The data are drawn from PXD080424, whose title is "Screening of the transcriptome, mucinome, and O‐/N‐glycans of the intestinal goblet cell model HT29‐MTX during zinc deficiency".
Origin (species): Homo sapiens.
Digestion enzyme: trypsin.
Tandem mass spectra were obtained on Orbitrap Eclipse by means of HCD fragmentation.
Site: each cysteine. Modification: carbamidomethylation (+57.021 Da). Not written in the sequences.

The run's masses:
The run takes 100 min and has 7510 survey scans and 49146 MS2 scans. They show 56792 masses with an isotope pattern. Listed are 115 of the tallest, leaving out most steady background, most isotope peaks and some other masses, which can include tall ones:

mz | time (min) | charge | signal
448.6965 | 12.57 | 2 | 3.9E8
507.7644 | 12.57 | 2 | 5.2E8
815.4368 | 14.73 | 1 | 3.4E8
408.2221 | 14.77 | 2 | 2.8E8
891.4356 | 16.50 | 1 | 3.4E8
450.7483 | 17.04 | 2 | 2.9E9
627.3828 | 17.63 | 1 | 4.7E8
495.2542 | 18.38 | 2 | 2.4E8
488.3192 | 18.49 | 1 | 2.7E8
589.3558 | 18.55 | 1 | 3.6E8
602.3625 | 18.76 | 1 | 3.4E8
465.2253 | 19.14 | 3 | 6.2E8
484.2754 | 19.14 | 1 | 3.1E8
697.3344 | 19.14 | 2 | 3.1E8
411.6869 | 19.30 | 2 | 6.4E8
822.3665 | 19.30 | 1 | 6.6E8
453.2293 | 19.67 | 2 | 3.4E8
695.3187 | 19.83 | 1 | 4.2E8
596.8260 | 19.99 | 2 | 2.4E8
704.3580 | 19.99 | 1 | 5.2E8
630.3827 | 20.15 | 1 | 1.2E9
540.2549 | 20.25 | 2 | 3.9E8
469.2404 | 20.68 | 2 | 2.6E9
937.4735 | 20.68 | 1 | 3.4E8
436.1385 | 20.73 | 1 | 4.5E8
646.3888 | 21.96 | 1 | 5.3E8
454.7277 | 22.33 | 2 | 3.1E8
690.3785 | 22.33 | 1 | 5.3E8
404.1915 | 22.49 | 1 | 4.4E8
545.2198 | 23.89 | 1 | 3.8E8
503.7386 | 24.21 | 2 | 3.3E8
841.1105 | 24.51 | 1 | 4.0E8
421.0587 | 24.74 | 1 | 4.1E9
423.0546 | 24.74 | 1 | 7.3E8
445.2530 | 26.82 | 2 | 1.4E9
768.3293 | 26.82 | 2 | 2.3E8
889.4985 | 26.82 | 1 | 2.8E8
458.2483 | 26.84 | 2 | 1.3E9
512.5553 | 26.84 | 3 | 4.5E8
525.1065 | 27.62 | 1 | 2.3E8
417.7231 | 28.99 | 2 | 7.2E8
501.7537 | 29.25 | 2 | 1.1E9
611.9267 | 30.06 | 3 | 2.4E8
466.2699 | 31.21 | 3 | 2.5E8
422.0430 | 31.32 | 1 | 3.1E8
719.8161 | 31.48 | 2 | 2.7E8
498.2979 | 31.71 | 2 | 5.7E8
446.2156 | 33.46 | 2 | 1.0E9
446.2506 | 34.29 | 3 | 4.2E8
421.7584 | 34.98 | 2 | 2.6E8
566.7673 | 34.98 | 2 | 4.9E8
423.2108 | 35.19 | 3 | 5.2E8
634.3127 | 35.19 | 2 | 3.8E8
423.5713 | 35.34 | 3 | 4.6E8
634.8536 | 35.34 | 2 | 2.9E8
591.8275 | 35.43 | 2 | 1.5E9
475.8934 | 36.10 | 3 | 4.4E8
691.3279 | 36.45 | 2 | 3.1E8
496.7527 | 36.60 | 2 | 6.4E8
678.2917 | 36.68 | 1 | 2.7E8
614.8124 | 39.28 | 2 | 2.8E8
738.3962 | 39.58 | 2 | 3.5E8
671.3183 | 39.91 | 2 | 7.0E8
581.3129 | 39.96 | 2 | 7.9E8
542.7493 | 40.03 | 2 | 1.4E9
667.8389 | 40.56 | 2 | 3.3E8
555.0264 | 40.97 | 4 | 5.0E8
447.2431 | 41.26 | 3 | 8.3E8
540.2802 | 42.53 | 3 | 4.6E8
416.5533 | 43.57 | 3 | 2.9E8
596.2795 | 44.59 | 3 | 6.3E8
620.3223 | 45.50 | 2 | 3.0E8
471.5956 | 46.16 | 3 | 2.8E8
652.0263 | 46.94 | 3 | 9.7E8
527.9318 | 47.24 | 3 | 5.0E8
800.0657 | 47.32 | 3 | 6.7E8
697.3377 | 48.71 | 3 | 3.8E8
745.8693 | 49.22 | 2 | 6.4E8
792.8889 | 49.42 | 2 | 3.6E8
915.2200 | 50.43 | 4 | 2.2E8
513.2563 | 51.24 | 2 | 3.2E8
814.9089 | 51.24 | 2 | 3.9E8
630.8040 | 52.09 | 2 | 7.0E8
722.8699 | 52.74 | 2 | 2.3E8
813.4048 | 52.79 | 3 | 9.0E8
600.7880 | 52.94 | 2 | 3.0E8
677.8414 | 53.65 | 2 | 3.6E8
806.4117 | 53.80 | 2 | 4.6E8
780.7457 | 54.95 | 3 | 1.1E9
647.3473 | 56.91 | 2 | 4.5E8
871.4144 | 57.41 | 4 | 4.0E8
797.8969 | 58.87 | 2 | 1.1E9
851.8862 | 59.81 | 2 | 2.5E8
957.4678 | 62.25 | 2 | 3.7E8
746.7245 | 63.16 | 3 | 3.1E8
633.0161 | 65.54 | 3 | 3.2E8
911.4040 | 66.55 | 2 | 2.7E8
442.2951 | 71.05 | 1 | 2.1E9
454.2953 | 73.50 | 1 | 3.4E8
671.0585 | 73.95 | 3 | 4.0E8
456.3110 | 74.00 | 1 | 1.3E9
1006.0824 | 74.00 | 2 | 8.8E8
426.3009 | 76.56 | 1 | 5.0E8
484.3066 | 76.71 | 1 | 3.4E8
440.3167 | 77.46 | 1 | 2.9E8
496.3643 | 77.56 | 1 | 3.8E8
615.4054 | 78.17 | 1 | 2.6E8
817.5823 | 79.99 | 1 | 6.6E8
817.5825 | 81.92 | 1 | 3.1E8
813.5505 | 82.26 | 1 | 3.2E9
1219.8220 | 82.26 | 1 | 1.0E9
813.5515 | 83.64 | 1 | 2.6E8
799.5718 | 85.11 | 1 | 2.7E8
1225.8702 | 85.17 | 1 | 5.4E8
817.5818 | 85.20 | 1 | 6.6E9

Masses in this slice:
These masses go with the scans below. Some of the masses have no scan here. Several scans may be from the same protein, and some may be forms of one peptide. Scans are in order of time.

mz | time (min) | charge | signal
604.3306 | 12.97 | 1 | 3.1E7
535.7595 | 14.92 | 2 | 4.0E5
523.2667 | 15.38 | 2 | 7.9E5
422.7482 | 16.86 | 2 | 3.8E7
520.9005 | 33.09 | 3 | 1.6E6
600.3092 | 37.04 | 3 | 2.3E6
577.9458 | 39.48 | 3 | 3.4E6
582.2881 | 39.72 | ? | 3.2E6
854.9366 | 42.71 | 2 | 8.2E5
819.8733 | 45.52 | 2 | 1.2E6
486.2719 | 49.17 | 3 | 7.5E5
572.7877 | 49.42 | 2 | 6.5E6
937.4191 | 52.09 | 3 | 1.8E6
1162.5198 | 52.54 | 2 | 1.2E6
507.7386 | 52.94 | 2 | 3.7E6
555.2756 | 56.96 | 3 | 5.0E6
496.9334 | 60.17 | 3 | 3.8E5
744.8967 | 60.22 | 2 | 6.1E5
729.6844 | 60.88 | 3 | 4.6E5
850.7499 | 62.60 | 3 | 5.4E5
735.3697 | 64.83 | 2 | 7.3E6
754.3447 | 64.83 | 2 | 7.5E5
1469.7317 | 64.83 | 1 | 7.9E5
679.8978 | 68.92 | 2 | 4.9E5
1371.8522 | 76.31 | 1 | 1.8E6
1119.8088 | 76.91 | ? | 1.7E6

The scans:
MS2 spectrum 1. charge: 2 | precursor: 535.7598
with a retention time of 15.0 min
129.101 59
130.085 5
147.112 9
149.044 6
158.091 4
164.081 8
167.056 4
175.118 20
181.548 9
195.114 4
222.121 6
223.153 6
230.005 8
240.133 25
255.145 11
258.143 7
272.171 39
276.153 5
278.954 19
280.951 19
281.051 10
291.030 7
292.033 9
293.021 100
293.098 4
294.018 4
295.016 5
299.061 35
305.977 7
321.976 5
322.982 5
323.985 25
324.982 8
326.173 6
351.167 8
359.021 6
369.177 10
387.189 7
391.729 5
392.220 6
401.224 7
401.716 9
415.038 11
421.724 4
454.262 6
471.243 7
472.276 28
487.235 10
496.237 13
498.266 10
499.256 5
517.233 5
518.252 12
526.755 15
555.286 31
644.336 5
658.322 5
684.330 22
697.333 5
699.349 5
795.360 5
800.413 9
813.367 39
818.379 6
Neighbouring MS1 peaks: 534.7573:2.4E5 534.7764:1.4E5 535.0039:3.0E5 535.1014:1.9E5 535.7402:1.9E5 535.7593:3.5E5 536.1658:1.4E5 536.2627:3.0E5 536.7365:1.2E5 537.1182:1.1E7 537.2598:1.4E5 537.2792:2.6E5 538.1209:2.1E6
Peak identities:
175.118	y1 +R
272.171	y2 +P
498.266	y4 +PE
555.286	y5 +G
684.330	y6 +E
813.367	y7 +E
471.243	y8++ +K
258.143	b2 +EK
387.189	b3 +E
158.091	y1-NH3
255.145	y2-NH3
795.360	y7-H2O
240.133	b2-H2O
369.177	b3-H2O
526.755	precursor-H2O++
Leading candidate: EKEEGPEPR
Confidence: 99%

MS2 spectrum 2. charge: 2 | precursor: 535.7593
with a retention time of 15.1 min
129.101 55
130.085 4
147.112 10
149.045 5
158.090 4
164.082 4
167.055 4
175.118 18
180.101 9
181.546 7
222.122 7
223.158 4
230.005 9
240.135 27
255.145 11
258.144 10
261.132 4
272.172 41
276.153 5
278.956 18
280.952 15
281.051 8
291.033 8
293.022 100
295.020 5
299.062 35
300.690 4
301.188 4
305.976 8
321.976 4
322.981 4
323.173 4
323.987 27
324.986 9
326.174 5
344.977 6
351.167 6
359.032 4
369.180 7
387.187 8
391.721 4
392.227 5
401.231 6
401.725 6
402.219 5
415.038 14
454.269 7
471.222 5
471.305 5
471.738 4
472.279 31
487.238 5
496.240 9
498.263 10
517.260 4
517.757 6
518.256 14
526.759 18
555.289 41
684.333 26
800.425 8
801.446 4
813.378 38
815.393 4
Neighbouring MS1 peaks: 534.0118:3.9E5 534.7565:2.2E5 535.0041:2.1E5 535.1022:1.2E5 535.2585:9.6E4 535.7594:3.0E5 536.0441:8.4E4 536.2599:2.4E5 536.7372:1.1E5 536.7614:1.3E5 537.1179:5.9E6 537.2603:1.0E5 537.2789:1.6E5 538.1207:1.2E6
Same precursor as scan 1 and at about the same time. Shared peaks include scan 1's b2, b3, y1, y2, y4, y5, y6 and y7.
Peak identities:
175.118	y1 +R
272.172	y2 +P
498.263	y4 +PE
555.289	y5 +G
684.333	y6 +E
813.378	y7 +E
258.144	b2 +EK
387.187	b3 +E
158.090	y1-NH3
255.145	y2-NH3
240.135	b2-H2O
369.180	b3-H2O
526.759	precursor-H2O++
Leading candidate: EKEEGPEPR
Confidence: 99%

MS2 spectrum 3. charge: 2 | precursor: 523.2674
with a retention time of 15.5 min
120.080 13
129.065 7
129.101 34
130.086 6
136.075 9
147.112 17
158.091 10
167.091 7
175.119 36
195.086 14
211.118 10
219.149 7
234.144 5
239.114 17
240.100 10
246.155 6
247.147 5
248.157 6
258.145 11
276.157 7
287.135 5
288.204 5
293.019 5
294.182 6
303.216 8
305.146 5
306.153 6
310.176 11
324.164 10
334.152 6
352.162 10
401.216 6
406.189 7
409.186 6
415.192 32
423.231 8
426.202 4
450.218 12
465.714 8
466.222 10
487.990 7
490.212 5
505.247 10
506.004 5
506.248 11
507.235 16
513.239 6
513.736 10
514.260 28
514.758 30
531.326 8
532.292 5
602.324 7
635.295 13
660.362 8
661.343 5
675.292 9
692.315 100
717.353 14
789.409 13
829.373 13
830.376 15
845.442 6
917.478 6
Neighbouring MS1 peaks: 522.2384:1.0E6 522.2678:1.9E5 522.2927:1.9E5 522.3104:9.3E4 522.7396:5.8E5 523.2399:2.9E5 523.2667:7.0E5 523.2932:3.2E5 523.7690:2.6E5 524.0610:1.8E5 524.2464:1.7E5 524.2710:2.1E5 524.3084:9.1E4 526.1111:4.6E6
Peak identities:
147.112	y1 +K
303.216	y2 +R
531.326	y4 +LD
660.362	y5 +E
789.409	y6 +E
917.478	y7 +Q
450.218	b7++
129.101	y1-H2O
130.086	y1-NH3
401.216	y3-NH3
239.114	b2-H2O
240.100	b2-NH3
514.260	precursor-H2O++
514.758	precursor-NH3++
Leading candidate: QQEELDRK
Confidence: 99%

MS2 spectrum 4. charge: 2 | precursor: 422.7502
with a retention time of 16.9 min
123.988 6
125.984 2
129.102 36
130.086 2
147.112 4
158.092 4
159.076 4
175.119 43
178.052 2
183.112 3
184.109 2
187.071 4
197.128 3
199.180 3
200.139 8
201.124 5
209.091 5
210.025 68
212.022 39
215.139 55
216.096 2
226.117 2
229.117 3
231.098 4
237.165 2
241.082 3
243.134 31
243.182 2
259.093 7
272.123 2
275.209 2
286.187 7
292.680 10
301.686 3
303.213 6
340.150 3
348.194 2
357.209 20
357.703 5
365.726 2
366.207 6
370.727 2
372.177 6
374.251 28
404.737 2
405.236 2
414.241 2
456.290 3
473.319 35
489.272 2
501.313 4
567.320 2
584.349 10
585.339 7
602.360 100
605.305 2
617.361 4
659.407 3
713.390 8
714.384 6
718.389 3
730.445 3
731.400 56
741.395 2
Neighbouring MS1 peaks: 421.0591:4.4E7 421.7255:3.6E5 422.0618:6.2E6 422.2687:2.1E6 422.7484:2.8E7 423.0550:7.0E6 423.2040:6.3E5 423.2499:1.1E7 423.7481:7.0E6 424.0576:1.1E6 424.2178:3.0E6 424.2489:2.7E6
Peak identities:
175.119	y1 +R
303.213	y2 +K
374.251	y3 +A
473.319	y4 +V
237.165	y4++
602.360	y5 +E
301.686	y5++
731.400	y6 +E
366.207	y6++
243.134	b2 +LE
372.177	b3 +E
158.092	y1-NH3
286.187	y2-NH3
456.290	y4-NH3
584.349	y5-H2O
585.339	y5-NH3
292.680	y5-H2O++
713.390	y6-H2O
714.384	y6-NH3
215.139	a2
414.241	precursor-NH3++
200.139	int AK
201.124	int EV-CO
229.117	int EV
231.098	int EE-CO
241.082	int EE-H2O
259.093	int EE
Leading candidate: LEEVAKR
Confidence: 98%

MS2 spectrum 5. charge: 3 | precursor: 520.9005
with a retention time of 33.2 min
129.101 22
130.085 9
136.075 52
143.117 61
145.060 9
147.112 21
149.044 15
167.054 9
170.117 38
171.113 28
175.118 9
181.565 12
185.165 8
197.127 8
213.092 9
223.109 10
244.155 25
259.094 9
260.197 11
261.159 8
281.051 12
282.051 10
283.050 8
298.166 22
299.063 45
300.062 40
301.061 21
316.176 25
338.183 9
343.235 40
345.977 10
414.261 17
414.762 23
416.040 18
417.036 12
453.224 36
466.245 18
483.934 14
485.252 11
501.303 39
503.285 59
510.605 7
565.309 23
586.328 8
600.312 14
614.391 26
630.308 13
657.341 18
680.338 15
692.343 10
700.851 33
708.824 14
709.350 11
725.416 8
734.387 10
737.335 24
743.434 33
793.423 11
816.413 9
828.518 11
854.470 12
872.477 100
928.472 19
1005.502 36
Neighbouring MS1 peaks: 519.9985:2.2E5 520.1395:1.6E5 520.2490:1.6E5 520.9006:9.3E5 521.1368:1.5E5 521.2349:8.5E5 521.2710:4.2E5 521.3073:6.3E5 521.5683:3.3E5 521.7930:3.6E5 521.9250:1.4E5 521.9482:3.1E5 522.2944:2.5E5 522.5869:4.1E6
Peak identities:
175.118	y1 +R
338.183	y2 +Y
466.245	y3 +Q
565.309	y4 +V
680.338	y5 +D
793.423	y6 +L
1005.502	y8 +PD
708.824	y11++ +CNH
737.335	y12++ +G
145.060	b2 +SG
136.075	imm(Y)
Leading candidate: SGCNHPDLDVQYR
Confidence: 99%

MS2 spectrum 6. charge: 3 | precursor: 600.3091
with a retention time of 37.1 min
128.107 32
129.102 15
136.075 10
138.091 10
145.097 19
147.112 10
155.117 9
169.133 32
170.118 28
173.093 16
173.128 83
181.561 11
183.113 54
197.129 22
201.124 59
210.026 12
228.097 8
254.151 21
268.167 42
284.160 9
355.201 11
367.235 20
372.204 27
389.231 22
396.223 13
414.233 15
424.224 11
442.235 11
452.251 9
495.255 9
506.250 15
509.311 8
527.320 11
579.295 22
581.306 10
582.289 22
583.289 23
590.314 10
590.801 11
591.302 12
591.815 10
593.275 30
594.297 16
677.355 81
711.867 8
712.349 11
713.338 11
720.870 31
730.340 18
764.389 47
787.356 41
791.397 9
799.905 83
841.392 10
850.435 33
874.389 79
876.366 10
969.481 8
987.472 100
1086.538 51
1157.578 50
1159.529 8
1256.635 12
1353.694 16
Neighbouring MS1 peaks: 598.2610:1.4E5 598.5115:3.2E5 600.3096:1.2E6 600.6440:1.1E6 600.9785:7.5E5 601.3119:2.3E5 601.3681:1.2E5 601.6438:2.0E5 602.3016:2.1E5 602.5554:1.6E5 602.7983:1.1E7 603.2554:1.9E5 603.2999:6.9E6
Peak identities:
147.112	y1 +K
138.091	y2++ +Q
506.250	y4 +CA
593.275	y5 +S
730.340	y6 +H
787.356	y7 +G
874.389	y8 +S
987.472	y9 +L
1086.538	y10 +V
1157.578	y11 +A
579.295	y11++
1256.635	y12 +V
1353.694	y13 +P
677.355	y13++
720.870	y14++ +S
764.389	y15++ +S
799.905	y16++ +A
850.435	y17++ +T
201.124	b2 +VT
129.102	y1-H2O
969.481	y9-H2O
711.867	y14-H2O++
712.349	y14-NH3++
791.397	y16-NH3++
183.113	b2-H2O
254.151	b3-H2O
173.128	a2
594.297	precursor-H2O+++
145.097	int TA-CO
169.133	int PV-CO
173.093	int TA
197.129	int PV
268.167	int PVA
284.160	int SPV
355.201	int SPVA
367.235	int PVAV
Leading candidate: VTASSPVAVLSGHSCAQK
Confidence: 99%

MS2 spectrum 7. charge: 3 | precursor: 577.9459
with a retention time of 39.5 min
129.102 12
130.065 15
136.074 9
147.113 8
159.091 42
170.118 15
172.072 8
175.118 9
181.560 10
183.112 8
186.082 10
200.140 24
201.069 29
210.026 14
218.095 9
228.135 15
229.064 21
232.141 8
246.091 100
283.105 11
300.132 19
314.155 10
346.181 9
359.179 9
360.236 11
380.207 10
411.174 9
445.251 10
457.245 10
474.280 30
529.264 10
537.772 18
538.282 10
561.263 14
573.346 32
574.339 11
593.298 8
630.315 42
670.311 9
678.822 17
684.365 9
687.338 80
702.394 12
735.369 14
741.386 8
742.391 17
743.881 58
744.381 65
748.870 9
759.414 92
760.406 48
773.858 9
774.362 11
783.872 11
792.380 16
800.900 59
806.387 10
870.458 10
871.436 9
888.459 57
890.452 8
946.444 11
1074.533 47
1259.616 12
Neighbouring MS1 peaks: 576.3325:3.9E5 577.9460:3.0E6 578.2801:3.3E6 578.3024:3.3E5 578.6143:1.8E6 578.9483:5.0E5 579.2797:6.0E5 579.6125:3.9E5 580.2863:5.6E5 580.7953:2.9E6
Peak identities:
147.113	y1 +K
360.236	y3 +GR
474.280	y4 +N
573.346	y5 +V
702.394	y6 +E
759.414	y7 +G
380.207	y7++
888.459	y8 +E
1074.533	y9 +W
537.772	y9++
1259.616	y11 +GQ
630.315	y11++
687.338	y12++ +N
743.881	y13++ +I
800.900	y14++ +N
246.091	b2 +MN
359.179	b3 +I
129.102	y1-H2O
457.245	y4-NH3
742.391	y7-NH3
870.458	y8-H2O
871.436	y8-NH3
529.264	y9-NH3++
678.822	y12-NH3++
735.369	y13-NH3++
792.380	y14-NH3++
229.064	b2-NH3
218.095	a2
172.072	int NG
200.140	int NI-CO
228.135	int NI
300.132	int NGQ
159.091	imm(W)
744.381	y13++ isotope
Leading candidate: MNINGQWEGEVNGRK
Confidence: 99%

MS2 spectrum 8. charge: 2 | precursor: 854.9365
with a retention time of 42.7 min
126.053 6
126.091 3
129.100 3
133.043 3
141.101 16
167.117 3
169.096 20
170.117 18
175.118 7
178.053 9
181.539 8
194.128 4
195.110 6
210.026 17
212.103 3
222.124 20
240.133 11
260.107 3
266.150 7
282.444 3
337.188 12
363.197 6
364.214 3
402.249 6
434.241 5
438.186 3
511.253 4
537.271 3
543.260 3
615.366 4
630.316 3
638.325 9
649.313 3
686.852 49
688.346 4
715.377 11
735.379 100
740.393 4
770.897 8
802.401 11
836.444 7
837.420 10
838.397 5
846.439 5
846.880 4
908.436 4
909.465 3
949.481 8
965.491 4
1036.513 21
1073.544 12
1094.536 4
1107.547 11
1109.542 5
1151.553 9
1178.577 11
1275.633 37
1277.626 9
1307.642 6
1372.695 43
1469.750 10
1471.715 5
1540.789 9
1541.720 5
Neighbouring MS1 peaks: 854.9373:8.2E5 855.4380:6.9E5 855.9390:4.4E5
Peak identities:
175.118	y1 +R
402.249	y3 +VQ
715.377	y6 +PSE
802.401	y7 +S
949.481	y8 +F
1036.513	y9 +S
1107.547	y10 +A
1275.633	y12 +PA
638.325	y12++
1372.695	y13 +P
686.852	y13++
1469.750	y14 +P
735.379	y14++
1540.789	y15 +A
770.897	y15++
169.096	b2 +AP
240.133	b3 +A
337.188	b4 +P
434.241	b5 +P
1178.577	b13
1307.642	b14 +E
222.124	b3-H2O
1073.544	b12-H2O
141.101	a2
846.439	precursor-NH3++
266.150	int PAP
Leading candidate: APAPPPAASFSPSEVQR
Confidence: 99%

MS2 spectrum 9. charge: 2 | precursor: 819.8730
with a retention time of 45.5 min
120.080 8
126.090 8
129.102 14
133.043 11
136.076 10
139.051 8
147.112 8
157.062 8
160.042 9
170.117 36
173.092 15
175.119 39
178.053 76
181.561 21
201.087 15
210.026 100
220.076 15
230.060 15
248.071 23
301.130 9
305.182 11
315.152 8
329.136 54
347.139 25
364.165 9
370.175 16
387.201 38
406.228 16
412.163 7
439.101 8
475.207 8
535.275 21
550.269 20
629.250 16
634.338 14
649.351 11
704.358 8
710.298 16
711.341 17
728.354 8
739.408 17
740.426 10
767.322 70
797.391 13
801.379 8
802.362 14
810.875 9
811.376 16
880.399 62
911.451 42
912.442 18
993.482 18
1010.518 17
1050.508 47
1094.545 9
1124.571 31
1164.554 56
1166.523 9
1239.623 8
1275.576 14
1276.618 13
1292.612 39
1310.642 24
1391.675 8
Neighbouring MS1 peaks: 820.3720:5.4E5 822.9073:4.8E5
Peak identities:
175.119	y1 +R
387.201	y3 +PD
550.269	y4 +Y
710.298	y5 +C
767.322	y6 +G
880.399	y7 +L
993.482	y8 +L
1050.508	y9 +G
1164.554	y10 +N
1292.612	y11 +Q
1391.675	y12 +V
248.071	b2 +CS
347.139	b3 +V
370.175	y3-NH3
1275.576	y11-NH3
230.060	b2-H2O
911.451	b9-H2O
912.442	b9-NH3
133.043	a1
220.076	a2
810.875	precursor-H2O++
136.076	imm(Y)
811.376	precursor-H2O++ isotope
Leading candidate: CSVQNGLLGCYPDR
Confidence: 99%

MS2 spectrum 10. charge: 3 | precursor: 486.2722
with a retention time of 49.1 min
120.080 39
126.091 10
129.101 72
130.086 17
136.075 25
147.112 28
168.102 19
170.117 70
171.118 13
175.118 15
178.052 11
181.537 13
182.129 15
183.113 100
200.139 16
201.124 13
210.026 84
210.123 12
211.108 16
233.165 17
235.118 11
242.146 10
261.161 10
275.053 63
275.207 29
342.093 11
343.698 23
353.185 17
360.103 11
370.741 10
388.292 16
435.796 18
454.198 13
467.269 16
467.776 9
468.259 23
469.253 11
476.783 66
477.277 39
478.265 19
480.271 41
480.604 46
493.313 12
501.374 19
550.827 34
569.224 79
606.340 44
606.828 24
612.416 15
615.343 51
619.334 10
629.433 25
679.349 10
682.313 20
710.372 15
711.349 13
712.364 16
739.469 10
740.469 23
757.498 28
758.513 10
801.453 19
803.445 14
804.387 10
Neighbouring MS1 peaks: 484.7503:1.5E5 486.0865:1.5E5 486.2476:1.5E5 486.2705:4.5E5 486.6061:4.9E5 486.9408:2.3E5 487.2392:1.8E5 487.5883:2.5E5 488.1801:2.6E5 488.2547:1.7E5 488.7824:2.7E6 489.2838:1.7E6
Peak identities:
147.112	y1 +K
275.207	y2 +K
388.292	y3 +L
501.374	y4 +L
629.433	y5 +Q
757.498	y6 +Q
435.796	y7++ +I
493.313	y8++ +D
550.827	y9++ +D
615.343	y10++ +E
129.101	y1-H2O
130.086	y1-NH3
612.416	y5-NH3
740.469	y6-NH3
370.741	y6-NH3++
606.340	y10-H2O++
606.828	y10-NH3++
210.123	b2-H2O
211.108	b2-NH3
454.198	b4-H2O
569.224	b5-H2O
682.313	b6-H2O
200.139	a2
480.271	precursor-H2O+++
480.604	precursor-NH3+++
342.093	int EDD-H2O
360.103	int EDD
Leading candidate: QVEDDIQQLLKK
Confidence: 99%

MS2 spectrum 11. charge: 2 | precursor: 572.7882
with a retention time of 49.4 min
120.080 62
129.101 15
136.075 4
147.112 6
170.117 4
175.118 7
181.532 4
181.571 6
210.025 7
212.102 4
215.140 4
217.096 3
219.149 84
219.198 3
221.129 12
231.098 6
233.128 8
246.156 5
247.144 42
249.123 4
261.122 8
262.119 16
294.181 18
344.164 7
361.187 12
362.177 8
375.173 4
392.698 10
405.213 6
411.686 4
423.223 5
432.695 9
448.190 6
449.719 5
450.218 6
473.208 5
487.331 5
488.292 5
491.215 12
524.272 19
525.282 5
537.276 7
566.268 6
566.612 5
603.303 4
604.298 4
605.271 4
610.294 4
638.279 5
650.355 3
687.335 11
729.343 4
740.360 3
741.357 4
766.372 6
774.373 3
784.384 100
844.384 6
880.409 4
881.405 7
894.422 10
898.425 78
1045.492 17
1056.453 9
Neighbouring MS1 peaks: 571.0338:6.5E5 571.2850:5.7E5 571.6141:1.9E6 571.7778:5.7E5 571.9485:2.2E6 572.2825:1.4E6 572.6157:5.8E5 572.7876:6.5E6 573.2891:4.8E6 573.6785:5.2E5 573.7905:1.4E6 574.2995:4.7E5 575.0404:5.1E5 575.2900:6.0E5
Peak identities:
147.112	y1 +K
294.181	y2 +F
423.223	y3 +E
524.272	y4 +T
687.335	y5 +Y
784.384	y6 +P
392.698	y6++
898.425	y7 +N
449.719	y7++
1045.492	y8 +F
247.144	b2 +VF
361.187	b3 +N
129.101	y1-H2O
405.213	y3-H2O
766.372	y6-H2O
880.409	y7-H2O
881.405	y7-NH3
344.164	b3-NH3
219.149	a2
212.102	int NP
231.098	int TE
233.128	int PY-CO
261.122	int PY
262.119	int FN
491.215	int PYTE
638.279	int PYTEF
120.080	imm(F)
136.075	imm(Y)
Leading candidate: VFNPYTEFK
Confidence: 99%

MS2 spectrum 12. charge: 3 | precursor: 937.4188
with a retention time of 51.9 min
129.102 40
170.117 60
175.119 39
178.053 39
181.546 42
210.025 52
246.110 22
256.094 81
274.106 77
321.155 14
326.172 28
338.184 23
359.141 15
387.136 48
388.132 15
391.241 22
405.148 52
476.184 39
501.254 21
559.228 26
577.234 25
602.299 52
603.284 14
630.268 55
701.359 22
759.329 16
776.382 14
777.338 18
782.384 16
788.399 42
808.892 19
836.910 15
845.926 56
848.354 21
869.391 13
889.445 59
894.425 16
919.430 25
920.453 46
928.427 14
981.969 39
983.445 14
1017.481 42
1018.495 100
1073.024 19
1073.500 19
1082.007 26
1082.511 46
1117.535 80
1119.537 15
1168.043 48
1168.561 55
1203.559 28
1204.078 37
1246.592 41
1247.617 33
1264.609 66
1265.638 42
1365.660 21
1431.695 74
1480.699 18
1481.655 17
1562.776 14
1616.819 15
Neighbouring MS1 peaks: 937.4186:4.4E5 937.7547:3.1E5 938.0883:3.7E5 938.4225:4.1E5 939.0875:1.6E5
Peak identities:
175.119	y1 +R
338.184	y2 +Y
501.254	y3 +Y
602.299	y4 +T
701.359	y5 +V
788.399	y6 +S
889.445	y7 +T
1018.495	y8 +E
1246.592	y10 +EV
1431.695	y12 +GQ
1616.819	y14 +GK
808.892	y14++
981.969	y18++
1017.481	y19++ +A
1082.007	y20++ +E
1117.535	y21++ +A
1168.043	y22++ +T
1203.559	y23++ +A
274.106	b3 +[+42.0106]-SGS
405.148	b4 +M
476.184	b5 +A
577.234	b6 +T
848.354	b9 +AEA
321.155	y2-NH3
1073.500	y20-NH3++
256.094	b3-H2O
387.136	b4-H2O
559.228	b6-H2O
630.268	b7-H2O
246.110	a3
1082.511	y20++ isotope
Leading candidate: [+42.0106]-SGSMATAEASGSDGKGQEVETSVTYYR
Confidence: 99%

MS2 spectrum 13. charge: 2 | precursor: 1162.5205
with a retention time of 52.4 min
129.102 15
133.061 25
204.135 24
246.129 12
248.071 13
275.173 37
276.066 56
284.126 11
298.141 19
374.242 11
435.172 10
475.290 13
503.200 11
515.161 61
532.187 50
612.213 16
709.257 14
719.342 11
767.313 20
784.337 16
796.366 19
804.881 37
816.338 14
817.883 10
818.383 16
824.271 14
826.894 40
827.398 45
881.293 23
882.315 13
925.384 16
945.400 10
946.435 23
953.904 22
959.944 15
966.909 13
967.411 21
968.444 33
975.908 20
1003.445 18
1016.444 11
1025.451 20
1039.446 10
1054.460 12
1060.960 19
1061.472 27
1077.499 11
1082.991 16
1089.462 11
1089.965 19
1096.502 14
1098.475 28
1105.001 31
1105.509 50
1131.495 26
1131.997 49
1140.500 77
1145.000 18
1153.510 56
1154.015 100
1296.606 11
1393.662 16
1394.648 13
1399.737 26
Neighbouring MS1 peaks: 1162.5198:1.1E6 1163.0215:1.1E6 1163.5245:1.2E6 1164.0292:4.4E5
Peak identities: -
Leading candidate: not identified

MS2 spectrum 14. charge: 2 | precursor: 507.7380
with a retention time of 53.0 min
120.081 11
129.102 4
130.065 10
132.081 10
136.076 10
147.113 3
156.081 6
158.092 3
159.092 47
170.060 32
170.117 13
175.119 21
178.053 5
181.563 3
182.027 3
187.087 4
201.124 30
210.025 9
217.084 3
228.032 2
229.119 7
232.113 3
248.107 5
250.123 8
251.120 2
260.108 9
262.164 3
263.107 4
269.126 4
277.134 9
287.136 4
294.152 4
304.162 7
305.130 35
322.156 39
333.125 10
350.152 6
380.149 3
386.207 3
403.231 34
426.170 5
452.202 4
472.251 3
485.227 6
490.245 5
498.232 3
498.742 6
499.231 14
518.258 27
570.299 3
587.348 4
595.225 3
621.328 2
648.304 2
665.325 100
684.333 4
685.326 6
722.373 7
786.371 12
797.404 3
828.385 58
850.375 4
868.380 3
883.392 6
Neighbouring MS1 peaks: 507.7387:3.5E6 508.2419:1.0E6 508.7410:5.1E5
Peak identities:
175.119	y1 +R
304.162	y2 +E
403.231	y3 +V
518.258	y4 +D
665.325	y5 +F
828.385	y6 +Y
350.152	b2 +WY
158.092	y1-NH3
287.136	y2-NH3
386.207	y3-NH3
251.120	y4-NH3++
648.304	y5-NH3
322.156	a2
201.124	int VE-CO
229.119	int VE
426.170	int YFD
120.081	imm(F)
136.076	imm(Y)
159.092	imm(W)
Leading candidate: WYFDVER
Confidence: 99%

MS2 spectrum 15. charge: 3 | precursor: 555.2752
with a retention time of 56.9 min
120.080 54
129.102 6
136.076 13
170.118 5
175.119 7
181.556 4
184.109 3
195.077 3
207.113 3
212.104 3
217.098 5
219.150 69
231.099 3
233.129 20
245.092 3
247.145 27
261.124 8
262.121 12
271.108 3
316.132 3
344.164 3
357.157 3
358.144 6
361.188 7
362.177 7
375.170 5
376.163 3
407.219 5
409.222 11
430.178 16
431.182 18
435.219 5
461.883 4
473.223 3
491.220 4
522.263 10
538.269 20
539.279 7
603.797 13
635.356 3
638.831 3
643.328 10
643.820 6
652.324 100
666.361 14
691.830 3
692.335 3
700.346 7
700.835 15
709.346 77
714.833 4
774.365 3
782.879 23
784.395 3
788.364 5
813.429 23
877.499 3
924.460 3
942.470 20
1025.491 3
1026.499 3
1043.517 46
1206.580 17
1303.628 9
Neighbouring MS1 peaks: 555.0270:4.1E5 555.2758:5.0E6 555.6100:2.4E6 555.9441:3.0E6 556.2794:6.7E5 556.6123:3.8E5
Compared with scan 11, this peptide measures about 519.24 Da heavier. Recurring here: that scan's b2 and b3. Moved by the same mass: that scan's y1 to 666.361 (y5 here), y2 to 813.429 (y6 here), y3 to 942.470 (y7 here), y4 to 1043.517 (y8 here), y5 to 1206.580 (y9 here).
Peak identities:
175.119	y1 +R
409.222	y3 +FS
538.269	y4 +E
666.361	y5 +K
813.429	y6 +F
407.219	y6++
942.470	y7 +E
1043.517	y8 +T
522.263	y8++
1206.580	y9 +Y
603.797	y9++
1303.628	y10 +P
652.324	y10++
435.219	y10+++
709.346	y11++ +N
782.879	y12++ +F
247.145	b2 +VF
361.188	b3 +N
261.124	y4-NH3++
924.460	y7-H2O
1026.499	y8-NH3
700.346	y11-H2O++
700.835	y11-NH3++
774.365	y12-NH3++
344.164	b3-NH3
219.150	a2
184.109	int NP-CO
212.104	int NP
231.099	int TE
262.121	int FN
375.170	int NPY
491.220	int PYTE
120.080	imm(F)
136.076	imm(Y)
Leading candidate: VFNPYTEFKEFSR
Confidence: 99%

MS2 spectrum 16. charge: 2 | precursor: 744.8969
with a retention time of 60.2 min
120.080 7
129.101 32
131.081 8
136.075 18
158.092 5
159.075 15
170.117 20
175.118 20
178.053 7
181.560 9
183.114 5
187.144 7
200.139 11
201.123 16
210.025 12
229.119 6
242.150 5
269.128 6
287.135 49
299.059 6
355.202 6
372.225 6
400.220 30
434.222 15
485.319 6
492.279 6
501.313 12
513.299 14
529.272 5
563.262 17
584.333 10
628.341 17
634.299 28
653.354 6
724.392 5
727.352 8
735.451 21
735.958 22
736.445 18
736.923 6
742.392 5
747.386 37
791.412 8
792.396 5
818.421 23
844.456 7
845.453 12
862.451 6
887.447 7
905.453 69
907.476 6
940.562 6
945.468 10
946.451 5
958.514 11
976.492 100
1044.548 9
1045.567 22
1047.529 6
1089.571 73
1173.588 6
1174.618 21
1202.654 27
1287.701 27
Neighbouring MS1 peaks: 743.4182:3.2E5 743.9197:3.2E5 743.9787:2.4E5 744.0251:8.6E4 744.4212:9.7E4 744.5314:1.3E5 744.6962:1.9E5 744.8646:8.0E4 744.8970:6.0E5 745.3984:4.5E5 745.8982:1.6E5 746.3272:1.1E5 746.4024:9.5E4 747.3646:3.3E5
Peak identities:
175.118	y1 +R
434.222	y3 +MQ
563.262	y4 +E
634.299	y5 +A
747.386	y6 +L
818.421	y7 +A
905.453	y8 +S
976.492	y9 +A
1089.571	y10 +L
1202.654	y11 +I
159.075	b2 +SA
287.135	b3 +Q
400.220	b4 +I
513.299	b5 +L
584.333	b6 +A
158.092	y1-NH3
887.447	y8-H2O
269.128	b3-H2O
653.354	b7-H2O
724.392	b8-H2O
131.081	a2
372.225	a4
242.150	int QI
Leading candidate: SAQILASALAEMQR
Confidence: 99%

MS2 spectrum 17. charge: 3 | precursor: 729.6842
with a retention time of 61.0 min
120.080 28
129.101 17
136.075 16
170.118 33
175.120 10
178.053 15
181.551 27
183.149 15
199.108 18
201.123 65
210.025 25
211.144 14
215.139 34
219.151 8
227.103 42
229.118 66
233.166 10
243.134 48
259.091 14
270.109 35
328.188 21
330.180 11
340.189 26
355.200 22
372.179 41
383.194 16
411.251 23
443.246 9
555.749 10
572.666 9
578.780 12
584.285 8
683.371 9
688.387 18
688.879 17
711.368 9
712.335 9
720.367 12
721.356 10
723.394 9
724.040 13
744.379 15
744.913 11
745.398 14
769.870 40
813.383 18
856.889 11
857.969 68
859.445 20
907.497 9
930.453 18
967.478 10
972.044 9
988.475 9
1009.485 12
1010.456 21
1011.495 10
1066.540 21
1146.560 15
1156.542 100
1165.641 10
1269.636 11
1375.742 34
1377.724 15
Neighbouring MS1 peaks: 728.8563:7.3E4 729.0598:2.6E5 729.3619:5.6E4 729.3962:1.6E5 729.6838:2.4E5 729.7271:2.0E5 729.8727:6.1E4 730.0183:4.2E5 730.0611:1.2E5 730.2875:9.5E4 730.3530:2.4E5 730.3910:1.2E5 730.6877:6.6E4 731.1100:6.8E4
Peak identities:
175.120	y1 +R
411.251	y3 +HV
744.379	y6 +FAD
1156.542	y10
578.780	y10++
1269.636	y11 +I
769.870	y14++ +PGD
813.383	y15++ +S
856.889	y16++ +S
229.118	b2 +DL
328.188	b3 +V
712.335	y13-H2O++
201.123	a2
270.109	int PGD
383.194	int PGDI
120.080	imm(F)
Leading candidate: DLVFSSPGDIPAEDFADHVR
Confidence: 99%
Apparently also in the isolation window: IEEVPELPLVVEDKVEGYK, 3+, precursor 729.06. Ions: b2 243.134, b3 372.179, y8 967.478, y9 1066.540, y12 1375.742

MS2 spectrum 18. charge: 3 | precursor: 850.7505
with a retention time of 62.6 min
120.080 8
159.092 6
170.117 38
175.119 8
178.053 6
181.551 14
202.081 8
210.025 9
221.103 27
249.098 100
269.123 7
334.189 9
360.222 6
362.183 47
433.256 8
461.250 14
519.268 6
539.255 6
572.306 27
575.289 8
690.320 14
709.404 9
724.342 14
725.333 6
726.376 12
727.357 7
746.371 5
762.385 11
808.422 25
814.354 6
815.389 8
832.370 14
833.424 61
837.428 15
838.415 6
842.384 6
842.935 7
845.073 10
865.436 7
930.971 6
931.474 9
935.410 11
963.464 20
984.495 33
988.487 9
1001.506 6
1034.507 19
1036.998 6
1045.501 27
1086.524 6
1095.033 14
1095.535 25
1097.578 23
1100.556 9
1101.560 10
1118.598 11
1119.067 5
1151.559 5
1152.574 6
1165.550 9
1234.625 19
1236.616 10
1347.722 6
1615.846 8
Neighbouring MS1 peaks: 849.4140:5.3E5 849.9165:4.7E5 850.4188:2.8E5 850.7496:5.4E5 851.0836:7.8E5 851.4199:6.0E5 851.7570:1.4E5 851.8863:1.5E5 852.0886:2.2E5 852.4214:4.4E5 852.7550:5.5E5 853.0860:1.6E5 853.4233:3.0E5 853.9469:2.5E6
Peak identities:
175.119	y1 +R
539.255	y4 +YNS
724.342	y6 +NA
837.428	y7 +I
984.495	y8 +F
1097.578	y9 +L
1234.625	y10 +H
1347.722	y11 +L
1615.846	y14 +PGN
808.422	y14++
865.436	y15++ +N
930.971	y16++ +M
988.487	y17++ +D
1045.501	y18++ +N
1095.033	y19++ +V
1151.559	y20++ +I
249.098	b2 +[-17.0265]-QH
362.183	b3 +I
461.250	b4 +V
575.289	b5 +N
690.320	b6 +D
935.410	b8 +MN
1036.998	y18-NH3++
1086.524	y19-NH3++
221.103	a2
334.189	a3
433.256	a4
845.073	precursor-NH3+++
202.081	int NS
269.123	int NPG
519.268	int PGNLH
120.080	imm(F)
931.474	y16++ isotope
1095.535	y19++ isotope
Leading candidate: [-17.0265]-QHIVNDMNPGNLHLFINAYNSR
Confidence: 99%

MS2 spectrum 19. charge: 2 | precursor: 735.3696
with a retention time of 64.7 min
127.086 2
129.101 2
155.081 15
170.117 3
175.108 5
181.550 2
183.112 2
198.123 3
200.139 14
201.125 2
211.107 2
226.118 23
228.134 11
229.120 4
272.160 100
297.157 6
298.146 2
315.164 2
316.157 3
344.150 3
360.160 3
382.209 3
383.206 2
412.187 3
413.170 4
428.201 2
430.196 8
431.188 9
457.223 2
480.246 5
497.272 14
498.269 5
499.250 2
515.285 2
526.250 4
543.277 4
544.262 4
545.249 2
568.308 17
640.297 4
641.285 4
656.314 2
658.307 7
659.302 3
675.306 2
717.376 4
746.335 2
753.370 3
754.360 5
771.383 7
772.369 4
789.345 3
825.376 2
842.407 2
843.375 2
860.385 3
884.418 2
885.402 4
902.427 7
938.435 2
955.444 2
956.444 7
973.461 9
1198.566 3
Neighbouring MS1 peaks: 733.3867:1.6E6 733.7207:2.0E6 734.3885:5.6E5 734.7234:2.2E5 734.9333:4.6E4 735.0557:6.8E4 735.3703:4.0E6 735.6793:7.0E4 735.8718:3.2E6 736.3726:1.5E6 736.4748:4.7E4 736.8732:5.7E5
Peak identities:
175.108	y2 +GV
272.160	y3 +P
497.272	y5 +PQ
568.308	y6 +A
228.134	b2 +NL
315.164	b3 +S
430.196	b4 +D
543.277	b5 +I
658.307	b6 +D
771.383	b7 +L
902.427	b8 +M
973.461	b9 +A
1198.566	b11 +PQ
382.209	y4-H2O
480.246	y5-NH3
211.107	b2-NH3
297.157	b3-H2O
412.187	b4-H2O
413.170	b4-NH3
526.250	b5-NH3
640.297	b6-H2O
641.285	b6-NH3
753.370	b7-H2O
754.360	b7-NH3
884.418	b8-H2O
885.402	b8-NH3
955.444	b9-H2O
956.444	b9-NH3
200.139	a2
515.285	a5
127.086	int PG-CO
155.081	int PG
183.112	int LS-H2O
198.123	int PQ-CO
201.125	int LS
226.118	int PQ
229.120	int DI
360.160	int DLM
Leading candidate: NLSDIDLMAPQPGV
Confidence: 99%

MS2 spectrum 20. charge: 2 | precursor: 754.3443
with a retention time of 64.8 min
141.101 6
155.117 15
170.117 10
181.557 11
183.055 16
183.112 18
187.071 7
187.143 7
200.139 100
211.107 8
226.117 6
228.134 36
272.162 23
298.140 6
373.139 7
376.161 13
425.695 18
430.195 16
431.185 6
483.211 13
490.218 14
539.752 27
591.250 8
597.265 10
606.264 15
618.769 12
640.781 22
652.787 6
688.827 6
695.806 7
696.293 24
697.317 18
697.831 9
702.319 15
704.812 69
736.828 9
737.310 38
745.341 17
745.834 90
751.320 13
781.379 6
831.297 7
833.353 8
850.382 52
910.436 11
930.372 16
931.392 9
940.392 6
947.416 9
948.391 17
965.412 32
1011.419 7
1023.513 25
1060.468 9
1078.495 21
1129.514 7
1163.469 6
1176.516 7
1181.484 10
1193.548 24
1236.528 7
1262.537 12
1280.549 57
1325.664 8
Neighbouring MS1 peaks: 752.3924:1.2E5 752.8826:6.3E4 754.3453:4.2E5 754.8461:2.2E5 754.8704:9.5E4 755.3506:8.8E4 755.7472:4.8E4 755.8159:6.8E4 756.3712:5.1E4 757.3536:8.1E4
Peak identities: -
Leading candidate: no reliable match

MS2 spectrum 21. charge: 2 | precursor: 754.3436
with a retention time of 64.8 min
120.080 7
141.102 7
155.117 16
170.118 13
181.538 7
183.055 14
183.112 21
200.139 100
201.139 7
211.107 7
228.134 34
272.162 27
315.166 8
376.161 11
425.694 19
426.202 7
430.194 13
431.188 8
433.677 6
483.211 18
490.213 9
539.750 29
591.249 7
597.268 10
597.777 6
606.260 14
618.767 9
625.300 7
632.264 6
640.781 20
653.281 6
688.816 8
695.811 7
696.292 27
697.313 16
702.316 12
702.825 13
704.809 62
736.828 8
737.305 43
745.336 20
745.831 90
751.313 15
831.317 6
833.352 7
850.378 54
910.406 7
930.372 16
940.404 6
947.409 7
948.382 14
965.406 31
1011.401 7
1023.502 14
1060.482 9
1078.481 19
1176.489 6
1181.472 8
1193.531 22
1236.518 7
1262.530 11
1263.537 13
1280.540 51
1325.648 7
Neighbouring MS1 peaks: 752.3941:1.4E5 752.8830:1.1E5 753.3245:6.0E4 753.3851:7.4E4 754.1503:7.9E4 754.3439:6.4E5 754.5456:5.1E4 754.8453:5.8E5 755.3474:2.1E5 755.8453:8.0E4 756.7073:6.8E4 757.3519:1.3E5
Peak identities: -
Leading candidate: no confident match

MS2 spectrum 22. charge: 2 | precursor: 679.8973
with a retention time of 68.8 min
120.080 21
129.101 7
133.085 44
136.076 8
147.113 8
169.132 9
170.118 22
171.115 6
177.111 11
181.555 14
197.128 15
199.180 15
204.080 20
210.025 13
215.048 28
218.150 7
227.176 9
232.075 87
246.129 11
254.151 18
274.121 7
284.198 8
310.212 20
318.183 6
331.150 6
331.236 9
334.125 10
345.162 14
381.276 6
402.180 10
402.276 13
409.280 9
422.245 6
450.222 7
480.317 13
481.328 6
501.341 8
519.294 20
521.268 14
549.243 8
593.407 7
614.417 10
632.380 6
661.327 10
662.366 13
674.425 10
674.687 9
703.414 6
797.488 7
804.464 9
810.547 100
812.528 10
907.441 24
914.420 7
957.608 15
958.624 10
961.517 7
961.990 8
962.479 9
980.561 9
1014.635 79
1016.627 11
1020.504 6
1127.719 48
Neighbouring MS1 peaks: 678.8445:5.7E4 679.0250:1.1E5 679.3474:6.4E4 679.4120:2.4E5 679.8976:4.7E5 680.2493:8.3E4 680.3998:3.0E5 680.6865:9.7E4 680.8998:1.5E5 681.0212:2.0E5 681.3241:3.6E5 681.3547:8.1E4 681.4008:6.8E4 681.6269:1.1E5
Peak identities:
147.113	y1 +K
218.150	y2 +A
331.236	y3 +L
402.276	y4 +A
501.341	y5 +V
614.417	y6 +L
810.547	y8 +PV
957.608	y9 +F
1014.635	y10 +G
1127.719	y11 +I
232.075	b2 +AC
345.162	b3 +I
402.180	b4 +G
549.243	b5 +F
129.101	y1-H2O
204.080	a2
169.132	int PV-CO
171.115	int IG
197.128	int PV
246.129	int CI-CO
274.121	int CI
284.198	int LVA
310.212	int PVL
318.183	int IGF
409.280	int PVLV
480.317	int PVLVA
593.407	int PVLVAL
120.080	imm(F)
Leading candidate: ACIGFPVLVALAK
Confidence: 99%

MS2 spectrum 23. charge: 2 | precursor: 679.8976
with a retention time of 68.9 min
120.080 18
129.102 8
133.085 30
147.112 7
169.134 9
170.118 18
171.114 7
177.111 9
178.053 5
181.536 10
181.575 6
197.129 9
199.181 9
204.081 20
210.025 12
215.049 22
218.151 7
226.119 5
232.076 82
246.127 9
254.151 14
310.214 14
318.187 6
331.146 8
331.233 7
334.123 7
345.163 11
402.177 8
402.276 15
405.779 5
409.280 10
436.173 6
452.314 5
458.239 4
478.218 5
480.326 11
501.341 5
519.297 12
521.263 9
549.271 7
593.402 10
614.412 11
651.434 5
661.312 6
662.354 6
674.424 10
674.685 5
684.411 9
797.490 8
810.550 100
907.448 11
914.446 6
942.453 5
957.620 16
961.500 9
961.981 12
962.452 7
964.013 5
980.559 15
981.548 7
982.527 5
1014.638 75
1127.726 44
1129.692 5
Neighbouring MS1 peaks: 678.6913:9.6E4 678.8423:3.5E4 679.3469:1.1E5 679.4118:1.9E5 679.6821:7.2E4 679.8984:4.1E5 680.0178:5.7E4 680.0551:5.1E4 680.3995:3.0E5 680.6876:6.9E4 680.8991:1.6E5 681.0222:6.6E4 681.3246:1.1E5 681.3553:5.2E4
The same precursor as scan 22 and at about the same time. Recurring here: scan 22's y3, y4, y5, y6, y8, y9, y10 and y11.
Peak identities:
147.112	y1 +K
218.151	y2 +A
331.233	y3 +L
402.276	y4 +A
501.341	y5 +V
614.412	y6 +L
810.550	y8 +PV
405.779	y8++
957.620	y9 +F
1014.638	y10 +G
1127.726	y11 +I
232.076	b2 +AC
345.163	b3 +I
402.177	b4 +G
129.102	y1-H2O
204.081	a2
169.134	int PV-CO
171.114	int IG
197.129	int PV
310.214	int PVL
331.146	int CIG
409.280	int PVLV
593.402	int PVLVAL
120.080	imm(F)
Leading candidate: ACIGFPVLVALAK
Confidence: 99%

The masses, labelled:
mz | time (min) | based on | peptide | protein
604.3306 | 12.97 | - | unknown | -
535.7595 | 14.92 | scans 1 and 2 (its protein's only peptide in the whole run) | EKEEGPEPR | SYTL1 (rests on one peptide)
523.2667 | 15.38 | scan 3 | QQEELDRK | SCAMP2
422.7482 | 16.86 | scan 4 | LEEVAKR | CYB5B
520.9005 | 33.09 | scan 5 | SGCNHPDLDVQYR | PLAUR
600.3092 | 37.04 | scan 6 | VTASSPVAVLSGHSCAQK | FCGBP
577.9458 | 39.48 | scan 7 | MNINGQWEGEVNGRK | CRKL
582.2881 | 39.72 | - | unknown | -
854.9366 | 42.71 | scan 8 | APAPPPAASFSPSEVQR | FA2H
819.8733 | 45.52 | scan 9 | CSVQNGLLGCYPDR | FCGBP
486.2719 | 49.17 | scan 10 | QVEDDIQQLLKK | PSMC2
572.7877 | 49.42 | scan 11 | VFNPYTEFK | EFHD2
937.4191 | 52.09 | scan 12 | [+42.0106]-SGSMATAEASGSDGKGQEVETSVTYYR | CYB5B
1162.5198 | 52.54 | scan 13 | unknown | -
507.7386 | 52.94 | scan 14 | WYFDVER | SPINT2
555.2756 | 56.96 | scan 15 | VFNPYTEFKEFSR | EFHD2
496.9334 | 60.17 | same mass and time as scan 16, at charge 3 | SAQILASALAEMQR | MMP15
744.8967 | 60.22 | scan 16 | SAQILASALAEMQR | MMP15
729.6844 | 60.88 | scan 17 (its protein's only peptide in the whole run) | DLVFSSPGDIPAEDFADHVR | PTPRH (rests on one peptide)
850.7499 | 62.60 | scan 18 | [-17.0265]-QHIVNDMNPGNLHLFINAYNSR | NDRG1
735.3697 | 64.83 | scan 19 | NLSDIDLMAPQPGV | TOMM6
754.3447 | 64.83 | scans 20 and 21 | unknown | -
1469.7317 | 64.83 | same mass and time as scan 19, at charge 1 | NLSDIDLMAPQPGV | TOMM6
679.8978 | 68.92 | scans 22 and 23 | ACIGFPVLVALAK | HM13
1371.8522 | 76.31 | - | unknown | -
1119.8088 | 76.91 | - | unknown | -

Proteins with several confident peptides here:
- Scans 4 and 12: 2 peptides of Cytochrome b5 type B (CYB5B, O43169). These scans cover residues 2-35 of its 150 residues.
- Scans 6 and 9: 2 peptides of IgGFc-binding protein (FCGBP, Q9Y6R7). These scans cover residues 214-231 and 847-860 of its 5405 residues.
- Scans 11 and 15: 2 peptides of EF-hand domain-containing protein D2 (EFHD2, Q96C19). These scans cover residues 79-91 of its 240 residues.